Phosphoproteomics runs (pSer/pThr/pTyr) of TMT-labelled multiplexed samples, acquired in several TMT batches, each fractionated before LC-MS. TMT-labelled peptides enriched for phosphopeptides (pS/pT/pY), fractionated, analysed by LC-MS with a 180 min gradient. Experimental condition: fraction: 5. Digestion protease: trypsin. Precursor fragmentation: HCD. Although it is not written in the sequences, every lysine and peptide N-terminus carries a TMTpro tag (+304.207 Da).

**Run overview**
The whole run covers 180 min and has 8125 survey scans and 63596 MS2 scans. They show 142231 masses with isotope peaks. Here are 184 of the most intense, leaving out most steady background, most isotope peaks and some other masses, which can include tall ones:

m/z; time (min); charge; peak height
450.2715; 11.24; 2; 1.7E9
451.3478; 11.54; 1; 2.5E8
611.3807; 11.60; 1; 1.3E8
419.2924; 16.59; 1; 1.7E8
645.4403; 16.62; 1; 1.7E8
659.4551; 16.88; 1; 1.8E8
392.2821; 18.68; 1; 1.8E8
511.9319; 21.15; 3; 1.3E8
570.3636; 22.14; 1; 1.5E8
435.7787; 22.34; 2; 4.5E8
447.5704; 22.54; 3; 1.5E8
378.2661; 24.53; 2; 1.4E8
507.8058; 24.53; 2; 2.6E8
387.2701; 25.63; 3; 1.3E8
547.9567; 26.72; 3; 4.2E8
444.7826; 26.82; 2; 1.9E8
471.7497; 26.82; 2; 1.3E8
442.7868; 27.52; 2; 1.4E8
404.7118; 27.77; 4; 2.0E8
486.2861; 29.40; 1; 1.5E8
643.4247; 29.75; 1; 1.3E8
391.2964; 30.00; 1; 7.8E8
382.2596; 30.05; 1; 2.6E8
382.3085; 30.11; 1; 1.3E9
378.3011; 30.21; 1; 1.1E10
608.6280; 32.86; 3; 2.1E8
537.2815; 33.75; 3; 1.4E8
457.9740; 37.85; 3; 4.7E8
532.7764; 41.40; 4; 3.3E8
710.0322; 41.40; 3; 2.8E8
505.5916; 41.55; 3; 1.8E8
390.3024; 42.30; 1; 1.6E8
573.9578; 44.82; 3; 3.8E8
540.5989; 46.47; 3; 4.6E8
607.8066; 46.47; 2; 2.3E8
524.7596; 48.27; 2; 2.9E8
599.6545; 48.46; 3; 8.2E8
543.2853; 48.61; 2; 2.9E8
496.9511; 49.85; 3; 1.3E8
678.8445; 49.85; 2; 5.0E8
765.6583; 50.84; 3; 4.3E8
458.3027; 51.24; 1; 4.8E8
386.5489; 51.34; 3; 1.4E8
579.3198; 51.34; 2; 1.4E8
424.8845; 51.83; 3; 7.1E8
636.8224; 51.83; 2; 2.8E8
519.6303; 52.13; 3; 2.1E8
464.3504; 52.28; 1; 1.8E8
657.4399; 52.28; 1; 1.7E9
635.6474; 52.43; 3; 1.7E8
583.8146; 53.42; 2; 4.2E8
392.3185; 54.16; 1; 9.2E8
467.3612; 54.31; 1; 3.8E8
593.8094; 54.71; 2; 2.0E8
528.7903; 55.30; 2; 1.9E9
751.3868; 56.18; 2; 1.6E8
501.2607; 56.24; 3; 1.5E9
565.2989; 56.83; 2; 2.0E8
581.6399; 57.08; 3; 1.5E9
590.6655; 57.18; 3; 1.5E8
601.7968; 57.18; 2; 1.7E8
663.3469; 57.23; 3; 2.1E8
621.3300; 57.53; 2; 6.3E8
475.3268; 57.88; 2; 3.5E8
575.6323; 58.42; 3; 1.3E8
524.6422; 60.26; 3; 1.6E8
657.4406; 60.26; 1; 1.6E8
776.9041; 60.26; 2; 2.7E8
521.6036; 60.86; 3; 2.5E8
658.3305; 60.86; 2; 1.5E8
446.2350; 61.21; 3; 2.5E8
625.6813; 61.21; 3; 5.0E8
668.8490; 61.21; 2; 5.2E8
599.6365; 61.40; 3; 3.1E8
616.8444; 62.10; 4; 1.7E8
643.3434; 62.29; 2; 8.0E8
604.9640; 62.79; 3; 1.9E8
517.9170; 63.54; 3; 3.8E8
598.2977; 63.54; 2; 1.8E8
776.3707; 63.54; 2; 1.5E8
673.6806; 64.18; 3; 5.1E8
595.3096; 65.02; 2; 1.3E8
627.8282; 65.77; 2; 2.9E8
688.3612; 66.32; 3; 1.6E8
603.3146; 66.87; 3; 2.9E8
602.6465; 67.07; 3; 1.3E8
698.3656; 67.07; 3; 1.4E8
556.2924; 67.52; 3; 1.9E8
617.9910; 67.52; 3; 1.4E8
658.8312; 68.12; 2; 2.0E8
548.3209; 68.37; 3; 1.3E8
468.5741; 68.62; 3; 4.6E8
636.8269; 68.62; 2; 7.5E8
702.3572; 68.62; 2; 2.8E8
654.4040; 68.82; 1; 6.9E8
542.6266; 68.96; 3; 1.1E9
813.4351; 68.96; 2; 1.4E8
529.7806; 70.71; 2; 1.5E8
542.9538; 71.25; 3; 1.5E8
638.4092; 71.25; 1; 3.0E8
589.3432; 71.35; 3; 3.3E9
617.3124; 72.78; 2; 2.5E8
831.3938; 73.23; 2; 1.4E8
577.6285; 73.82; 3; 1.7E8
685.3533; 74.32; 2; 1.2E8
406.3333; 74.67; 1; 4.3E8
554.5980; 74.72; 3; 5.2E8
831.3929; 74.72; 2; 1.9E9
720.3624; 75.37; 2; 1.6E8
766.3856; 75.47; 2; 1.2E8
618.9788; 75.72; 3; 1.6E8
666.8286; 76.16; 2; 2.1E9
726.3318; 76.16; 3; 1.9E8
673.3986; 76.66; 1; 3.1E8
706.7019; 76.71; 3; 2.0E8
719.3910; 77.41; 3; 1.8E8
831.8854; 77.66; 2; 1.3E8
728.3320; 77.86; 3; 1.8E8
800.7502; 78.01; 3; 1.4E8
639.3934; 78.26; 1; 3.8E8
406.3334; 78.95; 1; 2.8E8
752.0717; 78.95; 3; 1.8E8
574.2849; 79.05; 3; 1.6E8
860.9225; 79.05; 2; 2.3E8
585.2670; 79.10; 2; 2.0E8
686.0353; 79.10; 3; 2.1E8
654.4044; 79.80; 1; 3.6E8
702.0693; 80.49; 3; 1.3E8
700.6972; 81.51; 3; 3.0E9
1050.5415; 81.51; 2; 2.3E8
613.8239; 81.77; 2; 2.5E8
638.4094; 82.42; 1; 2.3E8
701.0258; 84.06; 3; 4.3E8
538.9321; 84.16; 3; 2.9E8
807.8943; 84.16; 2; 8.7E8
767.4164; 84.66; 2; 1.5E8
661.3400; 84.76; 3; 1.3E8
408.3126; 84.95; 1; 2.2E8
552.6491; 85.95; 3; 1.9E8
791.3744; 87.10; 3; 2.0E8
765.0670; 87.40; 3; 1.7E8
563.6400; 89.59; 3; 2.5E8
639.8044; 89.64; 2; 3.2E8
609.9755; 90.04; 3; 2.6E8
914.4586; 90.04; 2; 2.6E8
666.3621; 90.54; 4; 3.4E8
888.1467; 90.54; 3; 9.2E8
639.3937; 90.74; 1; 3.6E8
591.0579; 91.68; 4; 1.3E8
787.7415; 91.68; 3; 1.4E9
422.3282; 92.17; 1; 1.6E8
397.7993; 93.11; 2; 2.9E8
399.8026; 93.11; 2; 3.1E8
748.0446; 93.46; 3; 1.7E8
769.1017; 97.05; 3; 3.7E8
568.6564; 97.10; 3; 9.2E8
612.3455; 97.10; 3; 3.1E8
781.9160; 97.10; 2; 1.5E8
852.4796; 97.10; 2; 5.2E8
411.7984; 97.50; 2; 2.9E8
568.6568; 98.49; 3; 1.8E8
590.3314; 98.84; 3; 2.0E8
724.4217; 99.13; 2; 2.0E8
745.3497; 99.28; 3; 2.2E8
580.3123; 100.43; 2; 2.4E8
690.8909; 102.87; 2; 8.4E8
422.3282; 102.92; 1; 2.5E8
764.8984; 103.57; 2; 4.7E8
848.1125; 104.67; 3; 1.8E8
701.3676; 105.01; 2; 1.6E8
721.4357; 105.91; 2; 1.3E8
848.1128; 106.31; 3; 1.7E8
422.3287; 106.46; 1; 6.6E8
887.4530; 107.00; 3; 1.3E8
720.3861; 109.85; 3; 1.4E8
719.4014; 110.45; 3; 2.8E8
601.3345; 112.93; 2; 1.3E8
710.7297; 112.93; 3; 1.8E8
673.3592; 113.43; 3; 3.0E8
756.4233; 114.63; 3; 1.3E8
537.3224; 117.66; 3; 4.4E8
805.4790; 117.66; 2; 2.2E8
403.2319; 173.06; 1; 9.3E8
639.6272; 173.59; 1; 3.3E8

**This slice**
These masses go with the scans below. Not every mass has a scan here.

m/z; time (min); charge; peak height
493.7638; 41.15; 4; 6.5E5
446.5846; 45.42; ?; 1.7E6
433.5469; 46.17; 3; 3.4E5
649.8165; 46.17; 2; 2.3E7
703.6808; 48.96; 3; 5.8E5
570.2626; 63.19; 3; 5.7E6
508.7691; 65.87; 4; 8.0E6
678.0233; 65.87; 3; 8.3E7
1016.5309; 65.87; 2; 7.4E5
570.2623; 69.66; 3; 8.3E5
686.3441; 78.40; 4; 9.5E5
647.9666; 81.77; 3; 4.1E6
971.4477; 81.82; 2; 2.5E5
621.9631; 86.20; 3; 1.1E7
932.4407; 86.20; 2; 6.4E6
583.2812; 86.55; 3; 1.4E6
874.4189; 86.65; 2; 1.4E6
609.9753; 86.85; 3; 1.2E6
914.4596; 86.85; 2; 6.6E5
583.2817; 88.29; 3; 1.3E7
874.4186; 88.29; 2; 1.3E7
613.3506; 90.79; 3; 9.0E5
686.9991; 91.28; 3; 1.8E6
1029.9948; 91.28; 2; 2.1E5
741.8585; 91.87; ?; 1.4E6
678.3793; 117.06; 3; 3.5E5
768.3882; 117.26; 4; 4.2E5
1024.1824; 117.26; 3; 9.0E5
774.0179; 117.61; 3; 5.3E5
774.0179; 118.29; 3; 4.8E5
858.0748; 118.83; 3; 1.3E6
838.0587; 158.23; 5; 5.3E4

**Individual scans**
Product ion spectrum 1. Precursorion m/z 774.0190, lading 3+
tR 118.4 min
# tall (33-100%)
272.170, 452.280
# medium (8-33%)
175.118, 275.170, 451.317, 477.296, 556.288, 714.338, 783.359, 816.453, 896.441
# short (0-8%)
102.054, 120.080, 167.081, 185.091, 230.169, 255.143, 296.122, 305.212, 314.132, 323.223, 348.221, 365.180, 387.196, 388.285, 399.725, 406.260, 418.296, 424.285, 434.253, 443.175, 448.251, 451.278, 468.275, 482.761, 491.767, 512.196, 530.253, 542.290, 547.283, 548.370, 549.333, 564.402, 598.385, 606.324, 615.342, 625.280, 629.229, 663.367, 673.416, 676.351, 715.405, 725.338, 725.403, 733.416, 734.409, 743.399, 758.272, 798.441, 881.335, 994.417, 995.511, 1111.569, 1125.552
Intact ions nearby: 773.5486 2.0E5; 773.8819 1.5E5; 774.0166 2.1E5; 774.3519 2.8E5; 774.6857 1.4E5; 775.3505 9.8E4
Marked peaks: 175.118 y1, 272.170 y2, 387.196 y3, 714.338 y6, 881.335 y7, 994.417 y8, 452.280 b1, 549.333 b2, 733.416 b4, 255.143 y2-NH3, 783.359 y7-H3PO4, 896.441 y8-H3PO4, 995.511 y9-H3PO4, 715.405 b4-H2O, 816.453 b5-H3PO4, 424.285 a1, 167.081 PS-H2O internal, 185.091 PS internal, 296.122 PSE-H2O internal, 314.132 PSE internal, 443.175 PTED internal, 102.054 imm E, 120.080 imm F, 305.212 tag ion
Matches:
1. FPPST(ph)PSEVLS(ph)PTEDPR (moderate, 75%)
2. FPPSTPS(ph)EVLS(ph)PTEDPR (very low, 20%)
Too few site-determining ions to place the modification firmly.

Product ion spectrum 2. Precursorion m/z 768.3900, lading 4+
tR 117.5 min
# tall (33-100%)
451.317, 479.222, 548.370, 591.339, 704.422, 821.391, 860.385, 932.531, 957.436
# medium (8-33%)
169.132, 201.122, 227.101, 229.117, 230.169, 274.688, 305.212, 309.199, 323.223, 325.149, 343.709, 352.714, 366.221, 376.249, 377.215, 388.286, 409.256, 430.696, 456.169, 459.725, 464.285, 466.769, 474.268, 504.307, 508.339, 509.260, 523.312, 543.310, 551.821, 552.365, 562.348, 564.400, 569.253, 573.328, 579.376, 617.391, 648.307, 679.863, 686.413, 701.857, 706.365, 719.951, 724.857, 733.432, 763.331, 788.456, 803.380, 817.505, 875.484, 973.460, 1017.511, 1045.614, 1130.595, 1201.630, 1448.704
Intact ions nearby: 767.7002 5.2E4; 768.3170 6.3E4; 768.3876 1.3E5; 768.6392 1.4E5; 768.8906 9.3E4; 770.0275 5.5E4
Marked peaks: 451.317 y1, 548.370 y2, 274.688 y2++, 973.460 y6, 376.249 b1, 504.307 b2, 591.339 b3, 704.422 b4, 817.505 b5, 932.531 b6, 1045.614 b7, 617.391 y3-H3PO4, 309.199 y3-H3PO4++, 366.221 y4-H3PO4++, 788.456 y5-H3PO4, 875.484 y6-H3PO4, 573.328 b3-H2O, 686.413 b4-H2O, 305.212 tag ion
Matches:
1. AQSLIDLGSSSSTSSTASLSGNS(ph)PK (very high, 99%)

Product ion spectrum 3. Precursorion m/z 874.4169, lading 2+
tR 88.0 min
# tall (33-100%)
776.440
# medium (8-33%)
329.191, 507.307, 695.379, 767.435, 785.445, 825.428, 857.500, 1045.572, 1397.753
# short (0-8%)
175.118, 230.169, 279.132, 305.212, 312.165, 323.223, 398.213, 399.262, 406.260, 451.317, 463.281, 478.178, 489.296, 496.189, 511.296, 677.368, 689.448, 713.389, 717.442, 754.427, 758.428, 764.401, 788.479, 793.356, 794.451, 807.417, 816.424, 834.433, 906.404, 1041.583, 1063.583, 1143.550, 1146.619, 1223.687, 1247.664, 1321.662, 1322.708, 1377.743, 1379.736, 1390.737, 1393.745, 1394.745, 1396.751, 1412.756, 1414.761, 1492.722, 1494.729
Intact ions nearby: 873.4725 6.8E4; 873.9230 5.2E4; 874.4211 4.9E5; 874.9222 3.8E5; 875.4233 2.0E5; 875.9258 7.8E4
Marked peaks: 175.118 y1, 329.191 y3, 496.189 y4, 793.356 y7, 406.260 b1, 507.307 b2, 717.442 b4, 788.479 b5, 312.165 y3-NH3, 398.213 y4-H3PO4, 478.178 y4-H2O, 511.296 y5-H3PO4, 695.379 y7-H3PO4, 1143.550 y11-H3PO4, 489.296 b2-H2O, 857.500 b6-H3PO4, 1041.583 b8-H3PO4, 1321.662 b10-H3PO4, 689.448 a4, 825.428 prec-H3PO4++, 305.212 tag ion
Matches:
1. TTPLAS(ph)PSLS(ph)PGR (very high, 99%)

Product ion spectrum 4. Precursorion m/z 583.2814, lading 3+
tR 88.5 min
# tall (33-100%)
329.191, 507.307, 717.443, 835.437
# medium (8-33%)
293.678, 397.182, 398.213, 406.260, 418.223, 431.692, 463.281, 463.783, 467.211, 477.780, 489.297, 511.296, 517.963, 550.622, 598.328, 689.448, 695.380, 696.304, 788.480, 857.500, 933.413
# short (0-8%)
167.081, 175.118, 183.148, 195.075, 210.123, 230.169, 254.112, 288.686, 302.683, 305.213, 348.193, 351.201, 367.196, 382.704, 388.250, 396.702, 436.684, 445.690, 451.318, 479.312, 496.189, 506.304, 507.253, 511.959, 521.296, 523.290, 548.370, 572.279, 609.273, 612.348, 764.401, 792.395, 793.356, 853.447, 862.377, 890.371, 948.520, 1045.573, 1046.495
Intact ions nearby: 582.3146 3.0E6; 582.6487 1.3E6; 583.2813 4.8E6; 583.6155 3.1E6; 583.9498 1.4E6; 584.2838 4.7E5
Same neutral mass as scan 3, in a different charge state. Shared peaks include that scan's b1, b2, b4, b5, y1, y3, y4 and y7.
Marked peaks: 175.118 y1, 329.191 y3, 496.189 y4, 609.273 y5, 696.304 y6, 793.356 y7, 397.182 y7++, 406.260 b1, 507.307 b2, 717.443 b4, 788.480 b5, 398.213 y4-H3PO4, 511.296 y5-H3PO4, 598.328 y6-H3PO4, 695.380 y7-H3PO4, 348.193 y7-H3PO4++, 862.377 y8-H3PO4, 431.692 y8-H3PO4++, 933.413 y9-H3PO4, 467.211 y9-H3PO4++, 1046.495 y10-H3PO4, 572.279 y11-H3PO4++, 489.297 b2-H2O, 857.500 b6-H3PO4, 479.312 a2, 689.448 a4, 550.622 prec-H3PO4+++, 305.213 tag ion
Matches:
1. TTPLAS(ph)PSLS(ph)PGR (very high, 99%)

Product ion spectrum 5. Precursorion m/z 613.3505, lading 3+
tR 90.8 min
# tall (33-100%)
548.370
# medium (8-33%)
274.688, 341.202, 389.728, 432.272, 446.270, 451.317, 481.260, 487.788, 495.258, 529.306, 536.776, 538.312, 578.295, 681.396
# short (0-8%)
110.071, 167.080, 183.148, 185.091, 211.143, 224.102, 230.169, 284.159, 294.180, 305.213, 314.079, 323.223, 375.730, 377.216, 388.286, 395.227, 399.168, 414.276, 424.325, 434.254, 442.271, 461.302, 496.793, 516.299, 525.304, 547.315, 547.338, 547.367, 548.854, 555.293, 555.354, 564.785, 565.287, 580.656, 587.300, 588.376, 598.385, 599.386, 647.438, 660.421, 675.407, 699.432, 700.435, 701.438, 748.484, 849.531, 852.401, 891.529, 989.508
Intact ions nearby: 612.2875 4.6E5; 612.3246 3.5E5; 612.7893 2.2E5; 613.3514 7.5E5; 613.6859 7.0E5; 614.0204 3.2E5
Marked peaks: 451.317 y1, 548.370 y2, 274.688 y2++, 647.438 y3, 748.484 y4, 849.531 y5, 442.271 b1, 555.354 b2, 989.508 b6, 495.258 b6++, 681.396 b4-H3PO4, 341.202 b4-H3PO4++, 389.728 b5-H3PO4++, 891.529 b6-H3PO4, 446.270 b6-H3PO4++, 496.793 b7-H3PO4++, 536.776 b7-H2O++, 547.315 b8-H3PO4++, 587.300 b8-H2O++, 414.276 a1, 183.148 PI-CO internal, 211.143 PI internal, 110.071 imm H, 305.213 tag ion
Matches:
1. HLGS(ph)PITTVPK (very high, 98%)

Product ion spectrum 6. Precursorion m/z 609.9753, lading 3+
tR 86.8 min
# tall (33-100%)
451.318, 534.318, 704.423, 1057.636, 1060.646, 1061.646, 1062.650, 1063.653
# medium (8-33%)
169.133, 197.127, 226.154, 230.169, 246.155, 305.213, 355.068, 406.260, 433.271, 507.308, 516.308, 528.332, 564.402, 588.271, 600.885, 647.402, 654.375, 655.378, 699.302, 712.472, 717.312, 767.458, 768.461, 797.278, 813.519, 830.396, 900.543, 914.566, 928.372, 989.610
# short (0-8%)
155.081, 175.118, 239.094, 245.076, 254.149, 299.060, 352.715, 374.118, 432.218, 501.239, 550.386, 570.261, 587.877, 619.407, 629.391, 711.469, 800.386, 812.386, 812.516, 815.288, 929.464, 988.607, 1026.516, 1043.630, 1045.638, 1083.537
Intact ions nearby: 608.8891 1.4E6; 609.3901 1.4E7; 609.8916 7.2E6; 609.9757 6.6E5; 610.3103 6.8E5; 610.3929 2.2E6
Marked peaks: 175.118 y1, 246.155 y2, 432.218 y4, 815.288 y7, 928.372 y8, 433.271 b1, 534.318 b2, 647.402 b3, 704.423 b4, 900.543 b6, 501.239 y5-H3PO4, 588.271 y6-H3PO4, 717.312 y7-H3PO4, 797.278 y7-H2O, 830.396 y8-H3PO4, 929.464 y9-H3PO4, 1026.516 y10-H3PO4, 1083.537 y11-H3PO4, 516.308 b2-H2O, 629.391 b3-H2O, 619.407 a3, 254.149 GPV internal, 305.213 tag ion
Matches:
1. QTLGPVLESS(ph)GEAR (high, 90%)
2. QTLGPVLES(ph)SGEAR (very low, 5%)
Too few site-determining ions to place the modification firmly.

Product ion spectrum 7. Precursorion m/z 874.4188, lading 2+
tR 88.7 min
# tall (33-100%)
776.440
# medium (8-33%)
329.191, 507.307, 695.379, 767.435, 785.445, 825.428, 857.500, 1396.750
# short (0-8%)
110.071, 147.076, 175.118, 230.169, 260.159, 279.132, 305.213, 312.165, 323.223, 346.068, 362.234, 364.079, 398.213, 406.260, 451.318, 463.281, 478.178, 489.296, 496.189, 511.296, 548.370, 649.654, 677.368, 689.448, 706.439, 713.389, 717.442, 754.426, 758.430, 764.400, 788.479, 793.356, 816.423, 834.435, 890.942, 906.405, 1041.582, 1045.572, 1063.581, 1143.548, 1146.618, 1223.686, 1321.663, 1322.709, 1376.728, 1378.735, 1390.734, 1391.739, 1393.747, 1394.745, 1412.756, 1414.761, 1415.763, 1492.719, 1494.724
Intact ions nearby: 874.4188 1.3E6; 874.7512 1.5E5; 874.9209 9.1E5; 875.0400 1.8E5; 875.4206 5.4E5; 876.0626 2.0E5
The same neutral mass as scan 4, at another charge and at about the same time. Recurring here: scan 4's b1, b2, b4, b5, y1, y3, y4 and y7.
Marked peaks: 175.118 y1, 329.191 y3, 496.189 y4, 793.356 y7, 406.260 b1, 507.307 b2, 717.442 b4, 788.479 b5, 312.165 y3-NH3, 398.213 y4-H3PO4, 478.178 y4-H2O, 511.296 y5-H3PO4, 695.379 y7-H3PO4, 1143.548 y11-H3PO4, 489.296 b2-H2O, 857.500 b6-H3PO4, 1041.582 b8-H3PO4, 1321.663 b10-H3PO4, 689.448 a4, 825.428 prec-H3PO4++, 305.213 tag ion
Matches:
1. TTPLAS(ph)PSLS(ph)PGR (very high, 99%)

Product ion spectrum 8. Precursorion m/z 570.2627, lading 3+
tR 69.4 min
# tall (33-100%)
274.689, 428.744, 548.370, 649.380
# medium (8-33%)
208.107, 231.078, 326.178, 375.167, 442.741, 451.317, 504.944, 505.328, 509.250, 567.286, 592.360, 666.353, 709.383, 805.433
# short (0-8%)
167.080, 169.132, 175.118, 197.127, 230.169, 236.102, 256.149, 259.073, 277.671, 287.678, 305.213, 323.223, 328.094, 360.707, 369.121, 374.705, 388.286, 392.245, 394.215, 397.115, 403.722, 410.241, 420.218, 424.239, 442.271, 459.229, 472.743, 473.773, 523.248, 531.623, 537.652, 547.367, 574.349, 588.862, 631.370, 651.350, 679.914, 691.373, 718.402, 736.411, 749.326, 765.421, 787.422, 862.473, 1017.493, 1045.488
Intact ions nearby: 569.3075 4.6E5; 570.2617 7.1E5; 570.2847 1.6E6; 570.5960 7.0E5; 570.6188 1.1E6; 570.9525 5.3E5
Marked peaks: 175.118 y1, 420.218 y4, 567.286 y5, 666.353 y6, 765.421 y7, 862.473 y8, 442.271 b1, 374.705 y7-NH3++, 256.149 b2-H3PO4++, 749.326 b4-H3PO4, 375.167 b4-H3PO4++, 305.213 tag ion
Matches:
1. HS(ph)AS(ph)PVVFSSAR (high, 90%)

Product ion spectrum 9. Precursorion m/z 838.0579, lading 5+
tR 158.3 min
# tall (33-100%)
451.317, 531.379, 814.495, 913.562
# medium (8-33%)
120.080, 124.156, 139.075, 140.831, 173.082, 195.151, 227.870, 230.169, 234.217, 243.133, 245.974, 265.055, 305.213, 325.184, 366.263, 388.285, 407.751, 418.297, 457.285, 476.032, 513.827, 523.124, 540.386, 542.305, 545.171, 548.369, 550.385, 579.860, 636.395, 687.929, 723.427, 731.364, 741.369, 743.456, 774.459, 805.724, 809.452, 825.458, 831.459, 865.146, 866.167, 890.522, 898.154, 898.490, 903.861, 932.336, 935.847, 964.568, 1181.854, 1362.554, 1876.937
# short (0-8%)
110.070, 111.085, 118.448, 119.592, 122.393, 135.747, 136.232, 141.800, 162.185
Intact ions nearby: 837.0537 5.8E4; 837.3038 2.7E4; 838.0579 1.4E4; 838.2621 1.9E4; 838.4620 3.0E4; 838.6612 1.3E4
Marked peaks: 451.317 y1, 550.385 y2, 890.522 y5, 418.297 b1, 531.379 b2, 743.456 b4, 814.495 b5, 913.562 b6, 305.213 tag ion
Matches:
1. LLPDAVLEQLTTAS(ph)EADIKKS(ph)PENVK (very low, 35%)
2. LLPDAVLEQLT(ph)TASEADIKKS(ph)PENVK (very low, 20%)
3. LLPDAVLEQLTT(ph)ASEADIKKS(ph)PENVK (very low, 15%)
4. LLPDAVLEQLT(ph)TAS(ph)EADIKKSPENVK (very low, 5%)
5. something else (very low, 25%)
Too few site-determining ions to place the modification firmly.

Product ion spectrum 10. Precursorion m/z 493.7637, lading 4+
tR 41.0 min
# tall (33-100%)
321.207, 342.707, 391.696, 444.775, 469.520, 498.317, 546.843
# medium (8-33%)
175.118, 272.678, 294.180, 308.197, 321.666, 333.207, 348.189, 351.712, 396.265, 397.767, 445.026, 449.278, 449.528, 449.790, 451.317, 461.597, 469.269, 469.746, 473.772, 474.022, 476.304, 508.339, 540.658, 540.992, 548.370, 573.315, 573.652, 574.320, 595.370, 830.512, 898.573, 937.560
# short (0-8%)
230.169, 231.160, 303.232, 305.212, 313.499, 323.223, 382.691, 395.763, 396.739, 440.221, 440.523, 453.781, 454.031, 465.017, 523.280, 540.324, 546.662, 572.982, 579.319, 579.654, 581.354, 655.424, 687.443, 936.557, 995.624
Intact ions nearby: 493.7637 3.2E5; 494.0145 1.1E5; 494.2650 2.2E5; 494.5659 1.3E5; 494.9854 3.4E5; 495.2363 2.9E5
Marked peaks: 175.118 y1, 898.573 y5, 449.790 y5++, 995.624 y6, 498.317 y6++, 546.843 y7++, 231.160 b1++, 321.666 b2++, 687.443 y3-NH3, 581.354 y8-H3PO4++, 272.678 b2-H3PO4++, 308.197 b3-H3PO4++, 391.696 b4-H3PO4++, 440.221 b5-H3PO4++, 469.269 prec-H3PO4++++, 305.212 tag ion, 469.520 prec-H3PO4++++ iso1
Matches:
1. RT(ph)AS(ph)PPPPPKR (very high, 99%)

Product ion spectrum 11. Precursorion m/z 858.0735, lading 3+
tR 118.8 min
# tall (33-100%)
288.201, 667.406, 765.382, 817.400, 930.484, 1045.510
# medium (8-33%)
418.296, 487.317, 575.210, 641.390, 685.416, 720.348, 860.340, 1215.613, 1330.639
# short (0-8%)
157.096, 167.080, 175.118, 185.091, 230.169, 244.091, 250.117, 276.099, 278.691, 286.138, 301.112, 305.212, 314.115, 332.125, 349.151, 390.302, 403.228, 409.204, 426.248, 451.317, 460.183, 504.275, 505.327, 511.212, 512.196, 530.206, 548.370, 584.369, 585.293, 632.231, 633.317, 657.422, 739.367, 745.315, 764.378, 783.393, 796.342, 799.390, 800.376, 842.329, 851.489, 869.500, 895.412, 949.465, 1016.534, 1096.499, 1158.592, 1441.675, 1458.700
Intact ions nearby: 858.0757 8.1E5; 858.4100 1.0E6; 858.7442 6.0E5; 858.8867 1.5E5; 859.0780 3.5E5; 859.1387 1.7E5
Marked peaks: 175.118 y1, 288.201 y2, 403.228 y3, 504.275 y4, 633.317 y5, 720.348 y6, 817.400 y7, 409.204 y7++, 930.484 y8, 1045.510 y9, 1158.592 y10, 1215.613 y11, 1330.639 y12, 1458.700 y13, 895.412 y16++, 418.296 b1, 585.293 b2, 783.393 b4, 799.390 y7-H2O, 800.376 y7-NH3, 1441.675 y13-NH3, 487.317 b2-H3PO4, 584.369 b3-H3PO4, 685.416 b4-H3PO4, 765.382 b4-H2O, 869.500 b6-H3PO4, 949.465 b6-H2O, 1016.534 b7-H3PO4, 1096.499 b7-H2O, 390.302 a1, 157.096 PS-CO internal, 167.080 PS-H2O internal, 185.091 PS internal, 244.091 QD internal, 276.099 M(ox)Q internal, 286.138 TPS internal, 301.112 QDG internal, 314.115 PSM(ox)-H2O internal, 332.125 PSM(ox) internal, 460.183 PSM(ox)Q internal, 530.206 PSETD internal, 575.210 PSM(ox)QD internal, 632.231 PSM(ox)QDG internal, 305.212 tag ion
Matches:
1. LS(ph)PTPSM(ox)QDGLDLPSETDLR (very high, 98%)

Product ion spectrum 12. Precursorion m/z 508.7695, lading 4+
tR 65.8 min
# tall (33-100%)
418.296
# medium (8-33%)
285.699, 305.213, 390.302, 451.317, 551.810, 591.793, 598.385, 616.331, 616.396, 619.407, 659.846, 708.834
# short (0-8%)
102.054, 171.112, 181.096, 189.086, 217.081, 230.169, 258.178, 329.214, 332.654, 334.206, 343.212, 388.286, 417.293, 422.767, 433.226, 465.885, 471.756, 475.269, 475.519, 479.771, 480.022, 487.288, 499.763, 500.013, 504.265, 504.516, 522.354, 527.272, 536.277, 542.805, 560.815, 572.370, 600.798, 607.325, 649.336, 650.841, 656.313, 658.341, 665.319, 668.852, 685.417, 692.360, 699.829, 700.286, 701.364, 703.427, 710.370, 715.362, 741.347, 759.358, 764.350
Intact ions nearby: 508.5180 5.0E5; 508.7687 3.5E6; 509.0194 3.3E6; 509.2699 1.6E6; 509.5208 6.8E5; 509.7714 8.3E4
Marked peaks: 451.317 y1, 522.354 y2, 619.407 y3, 471.756 y5++, 536.277 y6++, 600.798 y7++, 665.319 y8++, 708.834 y9++, 759.358 y10++, 418.296 b1, 616.396 b3, 703.427 b4, 422.767 y5-H3PO4++, 487.288 y6-H3PO4++, 527.272 y6-H2O++, 551.810 y7-H3PO4++, 591.793 y7-H2O++, 616.331 y8-H3PO4++, 656.313 y8-H2O++, 659.846 y9-H3PO4++, 699.829 y9-H2O++, 710.370 y10-H3PO4++, 598.385 b3-H2O, 685.417 b4-H2O, 658.341 b9-H3PO4++, 390.302 a1, 504.265 prec-H2O++++, 504.516 prec-NH3++++, 189.086 TS internal, 217.081 SE internal, 102.054 imm E, 305.213 tag ion
Matches:
1. LPTSEEERS(ph)PAK (very high, 99%)

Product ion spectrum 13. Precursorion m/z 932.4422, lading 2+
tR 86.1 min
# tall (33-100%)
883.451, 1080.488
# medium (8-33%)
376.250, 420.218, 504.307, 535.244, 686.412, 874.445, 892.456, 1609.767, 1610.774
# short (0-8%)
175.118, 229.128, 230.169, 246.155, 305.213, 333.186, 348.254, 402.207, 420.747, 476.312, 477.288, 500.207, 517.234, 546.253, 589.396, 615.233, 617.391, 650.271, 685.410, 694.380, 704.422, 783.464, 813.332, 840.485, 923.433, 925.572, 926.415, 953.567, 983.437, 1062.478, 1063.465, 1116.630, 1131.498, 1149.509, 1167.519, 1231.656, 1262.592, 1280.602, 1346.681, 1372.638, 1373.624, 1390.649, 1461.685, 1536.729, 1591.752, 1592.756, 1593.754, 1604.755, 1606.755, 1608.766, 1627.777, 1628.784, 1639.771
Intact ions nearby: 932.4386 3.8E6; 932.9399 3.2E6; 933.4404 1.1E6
Marked peaks: 175.118 y1, 246.155 y2, 333.186 y3, 420.218 y4, 535.244 y5, 650.271 y6, 813.332 y7, 926.415 y8, 983.437 y9, 1080.488 y10, 376.250 b1, 504.307 b2, 617.391 b3, 229.128 y2-NH3, 402.207 y4-H2O, 517.234 y5-H2O, 1062.478 y10-H2O, 1063.465 y10-NH3, 1149.509 y11-H3PO4, 1262.592 y12-H3PO4, 1390.649 y13-H3PO4, 686.412 b4-H3PO4, 783.464 b5-H3PO4, 840.485 b6-H3PO4, 953.567 b7-H3PO4, 1116.630 b8-H3PO4, 1231.656 b9-H3PO4, 1346.681 b10-H3PO4, 348.254 a1, 476.312 a2, 589.396 a3, 883.451 prec-H3PO4++, 923.433 prec-H2O++, 546.253 PGLYD internal, 305.213 tag ion
Matches:
1. AQLS(ph)PGLYDDSSAR (very high, 99%)

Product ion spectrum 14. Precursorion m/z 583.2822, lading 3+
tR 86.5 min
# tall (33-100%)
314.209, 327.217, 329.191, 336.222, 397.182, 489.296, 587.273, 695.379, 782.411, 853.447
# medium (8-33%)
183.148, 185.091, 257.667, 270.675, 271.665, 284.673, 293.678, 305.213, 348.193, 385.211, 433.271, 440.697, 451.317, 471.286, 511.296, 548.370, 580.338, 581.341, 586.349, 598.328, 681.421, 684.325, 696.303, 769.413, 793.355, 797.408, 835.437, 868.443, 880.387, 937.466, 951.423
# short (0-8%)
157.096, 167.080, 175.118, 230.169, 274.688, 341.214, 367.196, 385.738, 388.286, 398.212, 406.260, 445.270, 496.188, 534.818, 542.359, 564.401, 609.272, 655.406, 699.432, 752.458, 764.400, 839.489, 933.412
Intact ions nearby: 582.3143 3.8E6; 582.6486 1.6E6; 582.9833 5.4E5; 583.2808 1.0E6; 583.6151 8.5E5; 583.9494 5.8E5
The same neutral mass as scan 7, in a different charge state, but 2 min earlier. A modification may sit on another residue here, which would move the fragments between the two sites. The peaks in common include that scan's b1, y1, y3, y4 and y7.
Marked peaks: 175.118 y1, 329.191 y3, 496.188 y4, 609.272 y5, 696.303 y6, 793.355 y7, 397.182 y7++, 880.387 y8, 440.697 y8++, 951.423 y9, 406.260 b1, 587.273 b2, 684.325 b3, 797.408 b4, 868.443 b5, 398.212 y4-H3PO4, 511.296 y5-H3PO4, 598.328 y6-H3PO4, 695.379 y7-H3PO4, 348.193 y7-H3PO4++, 782.411 y8-H3PO4, 853.447 y9-H3PO4, 933.412 y9-H2O, 489.296 b2-H3PO4, 586.349 b3-H3PO4, 699.432 b4-H3PO4, 937.466 b6-H2O, 769.413 a4, 157.096 SP-CO internal, 167.080 SP-H2O internal, 185.091 SP internal, 305.213 tag ion
Matches:
1. TT(ph)PLASPSLS(ph)PGR (very high, 98%)

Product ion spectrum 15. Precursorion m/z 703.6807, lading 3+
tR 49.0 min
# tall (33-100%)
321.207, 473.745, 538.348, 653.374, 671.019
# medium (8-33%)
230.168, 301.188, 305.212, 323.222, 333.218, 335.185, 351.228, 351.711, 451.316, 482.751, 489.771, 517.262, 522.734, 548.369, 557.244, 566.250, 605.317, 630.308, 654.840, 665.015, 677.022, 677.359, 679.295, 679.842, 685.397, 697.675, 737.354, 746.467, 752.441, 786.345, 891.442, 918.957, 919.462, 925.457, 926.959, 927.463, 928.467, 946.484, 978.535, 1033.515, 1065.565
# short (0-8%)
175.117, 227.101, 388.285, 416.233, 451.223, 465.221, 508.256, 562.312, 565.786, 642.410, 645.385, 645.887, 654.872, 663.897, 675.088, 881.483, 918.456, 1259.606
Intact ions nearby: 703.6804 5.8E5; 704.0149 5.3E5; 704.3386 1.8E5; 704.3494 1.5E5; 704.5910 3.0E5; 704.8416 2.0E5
Marked peaks: 451.316 y1, 538.348 y2, 653.374 y3, 752.441 y4, 881.483 y5, 978.535 y6, 489.771 y6++, 1065.565 y7, 465.221 b5++, 522.734 b6++, 566.250 b7++, 679.295 b9++, 786.345 b11++, 301.188 b3-H3PO4++, 351.711 b4-H3PO4++, 416.233 b5-H3PO4++, 946.484 b6-H3PO4, 473.745 b6-H3PO4++, 1033.515 b7-H3PO4, 517.262 b7-H3PO4++, 557.244 b7-H2O++, 565.786 b8-H3PO4++, 1259.606 b9-H3PO4, 630.308 b9-H3PO4++, 679.842 b10-H3PO4++, 737.354 b11-H3PO4++, 671.019 prec-H3PO4+++, 697.675 prec-H2O+++, 227.101 PE internal, 305.212 tag ion
Matches:
1. RAS(ph)TEDSPEVDSK (high, 95%)
2. RAST(ph)EDSPEVDSK (very low, 5%)
Too few site-determining ions to place the modification firmly.

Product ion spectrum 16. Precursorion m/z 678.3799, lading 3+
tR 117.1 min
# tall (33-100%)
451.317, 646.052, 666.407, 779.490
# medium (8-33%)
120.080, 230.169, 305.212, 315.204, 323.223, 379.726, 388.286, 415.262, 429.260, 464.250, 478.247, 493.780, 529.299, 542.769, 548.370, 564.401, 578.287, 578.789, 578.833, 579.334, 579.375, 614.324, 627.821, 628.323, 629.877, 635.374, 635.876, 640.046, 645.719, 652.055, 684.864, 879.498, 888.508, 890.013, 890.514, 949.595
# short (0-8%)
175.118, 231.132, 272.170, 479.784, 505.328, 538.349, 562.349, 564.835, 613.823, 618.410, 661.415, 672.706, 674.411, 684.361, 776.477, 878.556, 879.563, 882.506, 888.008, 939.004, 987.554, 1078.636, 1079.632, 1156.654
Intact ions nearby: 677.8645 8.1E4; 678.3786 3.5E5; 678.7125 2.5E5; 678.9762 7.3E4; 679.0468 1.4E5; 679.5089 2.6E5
Marked peaks: 451.317 y1, 579.375 y2, 666.407 y3, 779.490 y4, 878.556 y5, 949.595 y6, 1078.636 y7, 478.247 b5++, 542.769 b6++, 578.287 b7++, 627.821 b8++, 684.361 b9++, 562.349 y2-NH3, 315.204 b3-H3PO4++, 379.726 b4-H3PO4++, 429.260 b5-H3PO4++, 493.780 b6-H3PO4++, 529.299 b7-H3PO4++, 1156.654 b8-H3PO4, 578.833 b8-H3PO4++, 635.374 b9-H3PO4++, 645.719 prec-H3PO4+++, 672.706 prec-NH3+++, 305.212 tag ion, 578.789 b7++ iso1, 579.334 b8-H3PO4++ iso1, 628.323 b8++ iso1, 635.876 b9-H3PO4++ iso1, 879.563 y5 iso1, 1079.632 y7 iso1
Matches:
1. RVS(ph)EVEAVLSQK (very high, 98%)

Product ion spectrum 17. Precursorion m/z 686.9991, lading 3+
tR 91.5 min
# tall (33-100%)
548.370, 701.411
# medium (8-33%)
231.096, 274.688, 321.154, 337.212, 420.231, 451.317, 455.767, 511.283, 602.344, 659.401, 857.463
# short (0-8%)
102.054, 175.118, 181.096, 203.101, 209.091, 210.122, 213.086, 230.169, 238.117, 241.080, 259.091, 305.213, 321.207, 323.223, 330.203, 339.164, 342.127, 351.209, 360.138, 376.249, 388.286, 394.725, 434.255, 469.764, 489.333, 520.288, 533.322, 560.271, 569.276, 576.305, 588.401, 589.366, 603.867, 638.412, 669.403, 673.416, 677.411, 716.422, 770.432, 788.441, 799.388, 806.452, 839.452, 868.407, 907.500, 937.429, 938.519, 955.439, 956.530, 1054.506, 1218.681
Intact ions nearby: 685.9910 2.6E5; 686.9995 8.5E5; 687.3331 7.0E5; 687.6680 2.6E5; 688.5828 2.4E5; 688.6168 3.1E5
Marked peaks: 451.317 y1, 548.370 y2, 274.688 y2++, 677.411 y3, 806.452 y4, 907.500 y5, 434.255 b1, 533.322 b2, 799.388 b4, 659.401 y3-H2O, 330.203 y3-H2O++, 394.725 y4-H2O++, 602.344 b3-H3PO4, 701.411 b4-H3PO4, 788.441 b5-H3PO4, 868.407 b5-H2O, 955.439 b6-H3PO4, 1054.506 b7-H3PO4, 203.101 TE-CO internal, 213.086 TE-H2O internal, 231.096 TE internal, 241.080 EE-H2O internal, 259.091 EE internal, 342.127 TEE-H2O internal, 360.138 TEE internal, 102.054 imm E, 305.213 tag ion
Matches:
1. EVS(ph)VSS(ph)VTEEPK (high, 85%)
2. EVS(ph)VS(ph)SVTEEPK (very low, 15%)
Too few site-determining ions to place the modification firmly.

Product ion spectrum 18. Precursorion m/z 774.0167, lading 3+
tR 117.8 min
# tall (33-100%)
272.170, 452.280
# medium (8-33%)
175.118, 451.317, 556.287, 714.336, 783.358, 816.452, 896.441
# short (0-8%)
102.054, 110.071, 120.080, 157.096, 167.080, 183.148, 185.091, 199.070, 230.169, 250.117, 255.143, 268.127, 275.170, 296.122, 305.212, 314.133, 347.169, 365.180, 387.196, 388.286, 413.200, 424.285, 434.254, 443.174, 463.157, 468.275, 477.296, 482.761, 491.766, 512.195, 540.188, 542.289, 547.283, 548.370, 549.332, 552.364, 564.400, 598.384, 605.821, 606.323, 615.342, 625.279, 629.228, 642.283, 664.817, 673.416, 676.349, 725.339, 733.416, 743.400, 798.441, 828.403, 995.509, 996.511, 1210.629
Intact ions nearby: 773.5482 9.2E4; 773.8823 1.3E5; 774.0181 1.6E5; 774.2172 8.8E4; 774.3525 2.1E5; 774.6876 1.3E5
Marked peaks: 175.118 y1, 272.170 y2, 387.196 y3, 714.336 y6, 452.280 b1, 549.332 b2, 733.416 b4, 255.143 y2-NH3, 783.358 y7-H3PO4, 896.441 y8-H3PO4, 995.509 y9-H3PO4, 816.452 b5-H3PO4, 424.285 a1, 157.096 PS-CO internal, 167.080 PS-H2O internal, 185.091 PS internal, 296.122 PSE-H2O internal, 314.133 PSE internal, 413.200 PSEV internal, 443.174 PTED internal, 463.157 PPST(ph) internal, 102.054 imm E, 120.080 imm F, 305.212 tag ion, 996.511 y9-H3PO4 iso1
Matches:
1. FPPST(ph)PSEVLS(ph)PTEDPR (moderate, 75%)
2. FPPSTPS(ph)EVLS(ph)PTEDPR (very low, 20%)
Too few site-determining ions to place the modification firmly.

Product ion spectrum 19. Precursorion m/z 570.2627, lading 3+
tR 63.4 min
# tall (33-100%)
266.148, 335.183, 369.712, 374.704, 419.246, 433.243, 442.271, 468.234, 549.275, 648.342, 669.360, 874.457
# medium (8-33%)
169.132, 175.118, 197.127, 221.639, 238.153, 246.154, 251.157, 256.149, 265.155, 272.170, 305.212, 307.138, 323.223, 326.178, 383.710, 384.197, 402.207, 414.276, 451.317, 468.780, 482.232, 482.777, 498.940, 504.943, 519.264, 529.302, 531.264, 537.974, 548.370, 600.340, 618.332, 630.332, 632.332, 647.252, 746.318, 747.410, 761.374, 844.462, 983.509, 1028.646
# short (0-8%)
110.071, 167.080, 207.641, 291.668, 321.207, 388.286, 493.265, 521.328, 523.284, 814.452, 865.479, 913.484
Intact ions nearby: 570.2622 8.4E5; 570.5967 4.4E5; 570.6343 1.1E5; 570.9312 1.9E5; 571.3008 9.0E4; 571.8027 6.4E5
Marked peaks: 175.118 y1, 246.154 y2, 647.252 y5, 746.318 y6, 442.271 b1, 221.639 b1++, 529.302 b2, 265.155 b2++, 600.340 b3, 482.232 b6++, 402.207 y4-H3PO4, 549.275 y5-H3PO4, 648.342 y6-H3PO4, 747.410 y7-H3PO4, 844.462 y8-H3PO4, 256.149 b2-H2O++, 291.668 b3-H2O++, 669.360 b4-H3PO4, 335.183 b4-H3PO4++, 383.710 b5-H3PO4++, 865.479 b6-H3PO4, 433.243 b6-H3PO4++, 482.777 b7-H3PO4++, 414.276 a1, 169.132 PV-CO internal, 197.127 PV internal, 110.071 imm H, 305.212 tag ion
Matches:
1. HSAS(ph)PVVFSS(ph)AR (moderate, 75%)
2. HSAS(ph)PVVFS(ph)SAR (very low, 25%)
Too few site-determining ions to place the modification firmly.

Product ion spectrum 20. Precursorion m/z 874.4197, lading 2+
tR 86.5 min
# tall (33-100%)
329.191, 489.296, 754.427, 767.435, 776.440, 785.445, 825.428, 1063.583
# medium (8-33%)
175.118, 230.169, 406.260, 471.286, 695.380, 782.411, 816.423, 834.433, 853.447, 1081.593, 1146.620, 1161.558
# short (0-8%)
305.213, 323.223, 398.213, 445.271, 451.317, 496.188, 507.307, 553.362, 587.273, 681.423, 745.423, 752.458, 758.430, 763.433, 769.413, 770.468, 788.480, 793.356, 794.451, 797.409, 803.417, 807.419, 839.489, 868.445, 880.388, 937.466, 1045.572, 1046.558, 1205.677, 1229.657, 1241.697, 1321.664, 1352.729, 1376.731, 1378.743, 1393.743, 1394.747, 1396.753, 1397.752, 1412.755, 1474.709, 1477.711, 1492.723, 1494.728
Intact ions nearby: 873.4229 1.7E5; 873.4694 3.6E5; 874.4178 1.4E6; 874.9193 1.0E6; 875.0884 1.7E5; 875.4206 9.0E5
Same neutral mass as scan 14, at another charge and at about the same time. Recurring here: that scan's b2, b4, b5, y1, y3, y4, y7 and y8.
Marked peaks: 175.118 y1, 329.191 y3, 496.188 y4, 793.356 y7, 880.388 y8, 1161.558 y11, 406.260 b1, 587.273 b2, 797.409 b4, 868.445 b5, 398.213 y4-H3PO4, 695.380 y7-H3PO4, 782.411 y8-H3PO4, 853.447 y9-H3PO4, 1063.583 y11-H3PO4, 489.296 b2-H3PO4, 770.468 b5-H3PO4, 937.466 b6-H2O, 1321.664 b10-H3PO4, 769.413 a4, 825.428 prec-H3PO4++, 305.213 tag ion
Matches:
1. TT(ph)PLASPSLS(ph)PGR (very high, 99%)

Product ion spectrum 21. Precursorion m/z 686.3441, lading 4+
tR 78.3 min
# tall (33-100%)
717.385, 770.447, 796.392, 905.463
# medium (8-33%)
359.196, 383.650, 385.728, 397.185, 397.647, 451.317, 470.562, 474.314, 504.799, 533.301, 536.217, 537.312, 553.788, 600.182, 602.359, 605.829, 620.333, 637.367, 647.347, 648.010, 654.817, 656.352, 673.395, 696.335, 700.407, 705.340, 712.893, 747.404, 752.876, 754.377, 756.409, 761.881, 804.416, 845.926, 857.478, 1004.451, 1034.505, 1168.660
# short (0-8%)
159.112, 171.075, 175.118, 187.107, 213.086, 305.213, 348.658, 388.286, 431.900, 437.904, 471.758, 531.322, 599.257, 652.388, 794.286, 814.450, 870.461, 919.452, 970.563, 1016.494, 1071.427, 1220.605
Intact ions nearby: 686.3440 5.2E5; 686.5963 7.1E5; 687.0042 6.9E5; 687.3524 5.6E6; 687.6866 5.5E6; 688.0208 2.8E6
Marked peaks: 175.118 y1, 533.301 y5, 620.333 y6, 717.385 y7, 359.196 y7++, 804.416 y8, 905.463 y9, 1034.505 y10, 1220.605 y12, 553.788 b4++, 654.817 b6++, 705.340 b7++, 761.881 b8++, 919.452 b11++, 1016.494 y10-H2O, 504.799 b4-H3PO4++, 605.829 b6-H3PO4++, 656.352 b7-H3PO4++, 696.335 b7-H2O++, 712.893 b8-H3PO4++, 752.876 b8-H2O++, 756.409 b9-H3PO4++, 796.392 b9-H2O++, 845.926 b10-H2O++, 870.461 b11-H3PO4++, 159.112 SV-CO internal, 187.107 SV internal, 305.213 tag ion
Matches:
1. S(ph)KSDSDTLSVETSPSSVATR (moderate, 75%)
2. SKS(ph)DSDTLSVETSPSSVATR (very low, 20%)
Too few site-determining ions to place the modification firmly.

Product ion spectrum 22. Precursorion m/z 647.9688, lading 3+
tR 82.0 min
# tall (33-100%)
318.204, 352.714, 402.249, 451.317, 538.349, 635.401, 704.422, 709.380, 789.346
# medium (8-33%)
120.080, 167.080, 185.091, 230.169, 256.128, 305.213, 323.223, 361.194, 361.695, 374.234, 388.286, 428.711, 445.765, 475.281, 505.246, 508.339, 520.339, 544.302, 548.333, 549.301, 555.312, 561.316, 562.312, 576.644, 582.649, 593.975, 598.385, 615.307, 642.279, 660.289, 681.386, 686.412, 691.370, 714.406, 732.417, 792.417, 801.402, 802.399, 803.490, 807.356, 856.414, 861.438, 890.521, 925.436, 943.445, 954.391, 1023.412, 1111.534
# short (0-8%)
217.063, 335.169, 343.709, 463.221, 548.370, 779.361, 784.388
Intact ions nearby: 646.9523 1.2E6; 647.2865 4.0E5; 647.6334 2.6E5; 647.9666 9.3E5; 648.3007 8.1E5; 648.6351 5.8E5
Marked peaks: 451.317 y1, 538.349 y2, 635.401 y3, 318.204 y3++, 802.399 y4, 660.289 b3, 807.356 b4, 954.391 b5, 520.339 y2-H2O, 704.422 y4-H3PO4, 784.388 y4-H2O, 352.714 y4-H3PO4++, 803.490 y5-H3PO4, 402.249 y5-H3PO4++, 890.521 y6-H3PO4, 445.765 y6-H3PO4++, 475.281 b2-H3PO4, 562.312 b3-H3PO4, 642.279 b3-H2O, 709.380 b4-H3PO4, 789.346 b4-H2O, 856.414 b5-H3PO4, 943.445 b6-H3PO4, 1023.412 b6-H2O, 779.361 a4, 615.307 prec-H3PO4+++, 167.080 PS-H2O internal, 185.091 PS internal, 120.080 imm F, 305.213 tag ion
Matches:
1. S(ph)TSFM(ox)SVS(ph)PSK (very high, 98%)

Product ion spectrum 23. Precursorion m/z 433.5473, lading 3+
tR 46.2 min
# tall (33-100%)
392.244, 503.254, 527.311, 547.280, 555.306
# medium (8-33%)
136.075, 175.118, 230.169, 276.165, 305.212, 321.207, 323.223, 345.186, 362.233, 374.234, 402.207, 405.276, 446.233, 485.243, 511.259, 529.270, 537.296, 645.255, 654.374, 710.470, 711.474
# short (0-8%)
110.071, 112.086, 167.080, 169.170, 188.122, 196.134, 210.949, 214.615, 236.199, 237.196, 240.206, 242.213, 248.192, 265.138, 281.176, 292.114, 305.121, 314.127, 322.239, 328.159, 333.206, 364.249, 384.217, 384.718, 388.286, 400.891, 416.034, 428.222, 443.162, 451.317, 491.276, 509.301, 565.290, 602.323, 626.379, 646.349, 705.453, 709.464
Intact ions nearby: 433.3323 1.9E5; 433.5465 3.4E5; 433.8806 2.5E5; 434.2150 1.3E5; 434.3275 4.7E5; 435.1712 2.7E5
Marked peaks: 175.118 y1, 276.165 y2, 443.162 y3, 645.255 y5, 392.244 b1, 555.306 b2, 654.374 b3, 345.186 y3-H3PO4, 446.233 y4-H3PO4, 547.280 y5-H3PO4, 314.127 y5-H2O++, 646.349 y6-H3PO4, 537.296 b2-H2O, 364.249 a1, 527.311 a2, 626.379 a3, 400.891 prec-H3PO4+++, 112.086 imm R-NH3, 136.075 imm Y, 305.212 tag ion
Matches:
1. SYVTTS(ph)TR (high, 95%)

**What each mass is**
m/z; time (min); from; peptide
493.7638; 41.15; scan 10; RT(ph)AS(ph)PPPPPKR
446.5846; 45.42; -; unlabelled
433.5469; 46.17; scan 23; SYVTTS(ph)TR
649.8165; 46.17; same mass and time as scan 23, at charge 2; SYVTTS(ph)TR
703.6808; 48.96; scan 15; RAS(ph)TEDSPEVDSK (site uncertain)
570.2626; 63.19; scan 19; HSAS(ph)PVVFSS(ph)AR (site uncertain)
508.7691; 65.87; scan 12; LPTSEEERS(ph)PAK
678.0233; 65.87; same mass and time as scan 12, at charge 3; LPTSEEERS(ph)PAK
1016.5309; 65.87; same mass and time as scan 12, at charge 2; LPTSEEERS(ph)PAK
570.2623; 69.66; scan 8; HS(ph)AS(ph)PVVFSSAR
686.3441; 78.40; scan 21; S(ph)KSDSDTLSVETSPSSVATR (site uncertain)
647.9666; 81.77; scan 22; S(ph)TSFM(ox)SVS(ph)PSK
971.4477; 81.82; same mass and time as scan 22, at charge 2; S(ph)TSFM(ox)SVS(ph)PSK
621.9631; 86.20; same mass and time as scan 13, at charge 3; AQLS(ph)PGLYDDSSAR
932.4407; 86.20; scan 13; AQLS(ph)PGLYDDSSAR
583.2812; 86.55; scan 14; TT(ph)PLASPSLS(ph)PGR
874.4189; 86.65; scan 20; TT(ph)PLASPSLS(ph)PGR
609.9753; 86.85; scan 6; QTLGPVLESS(ph)GEAR (site uncertain)
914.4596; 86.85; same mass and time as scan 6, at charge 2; QTLGPVLESS(ph)GEAR (site uncertain)
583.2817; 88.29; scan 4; TTPLAS(ph)PSLS(ph)PGR
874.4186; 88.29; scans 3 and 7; TTPLAS(ph)PSLS(ph)PGR
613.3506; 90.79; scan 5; HLGS(ph)PITTVPK
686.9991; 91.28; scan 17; EVS(ph)VSS(ph)VTEEPK (site uncertain)
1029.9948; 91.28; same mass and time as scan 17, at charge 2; EVS(ph)VSS(ph)VTEEPK (site uncertain)
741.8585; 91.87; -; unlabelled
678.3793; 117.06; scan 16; RVS(ph)EVEAVLSQK
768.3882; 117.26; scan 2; AQSLIDLGSSSSTSSTASLSGNS(ph)PK
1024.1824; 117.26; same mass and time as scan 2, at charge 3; AQSLIDLGSSSSTSSTASLSGNS(ph)PK
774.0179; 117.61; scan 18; FPPST(ph)PSEVLS(ph)PTEDPR (site uncertain)
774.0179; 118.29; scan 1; FPPST(ph)PSEVLS(ph)PTEDPR (site uncertain)
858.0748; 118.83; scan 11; LS(ph)PTPSM(ox)QDGLDLPSETDLR
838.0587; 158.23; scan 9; LLPDAVLEQLTTAS(ph)EADIKKS(ph)PENVK (only a guess)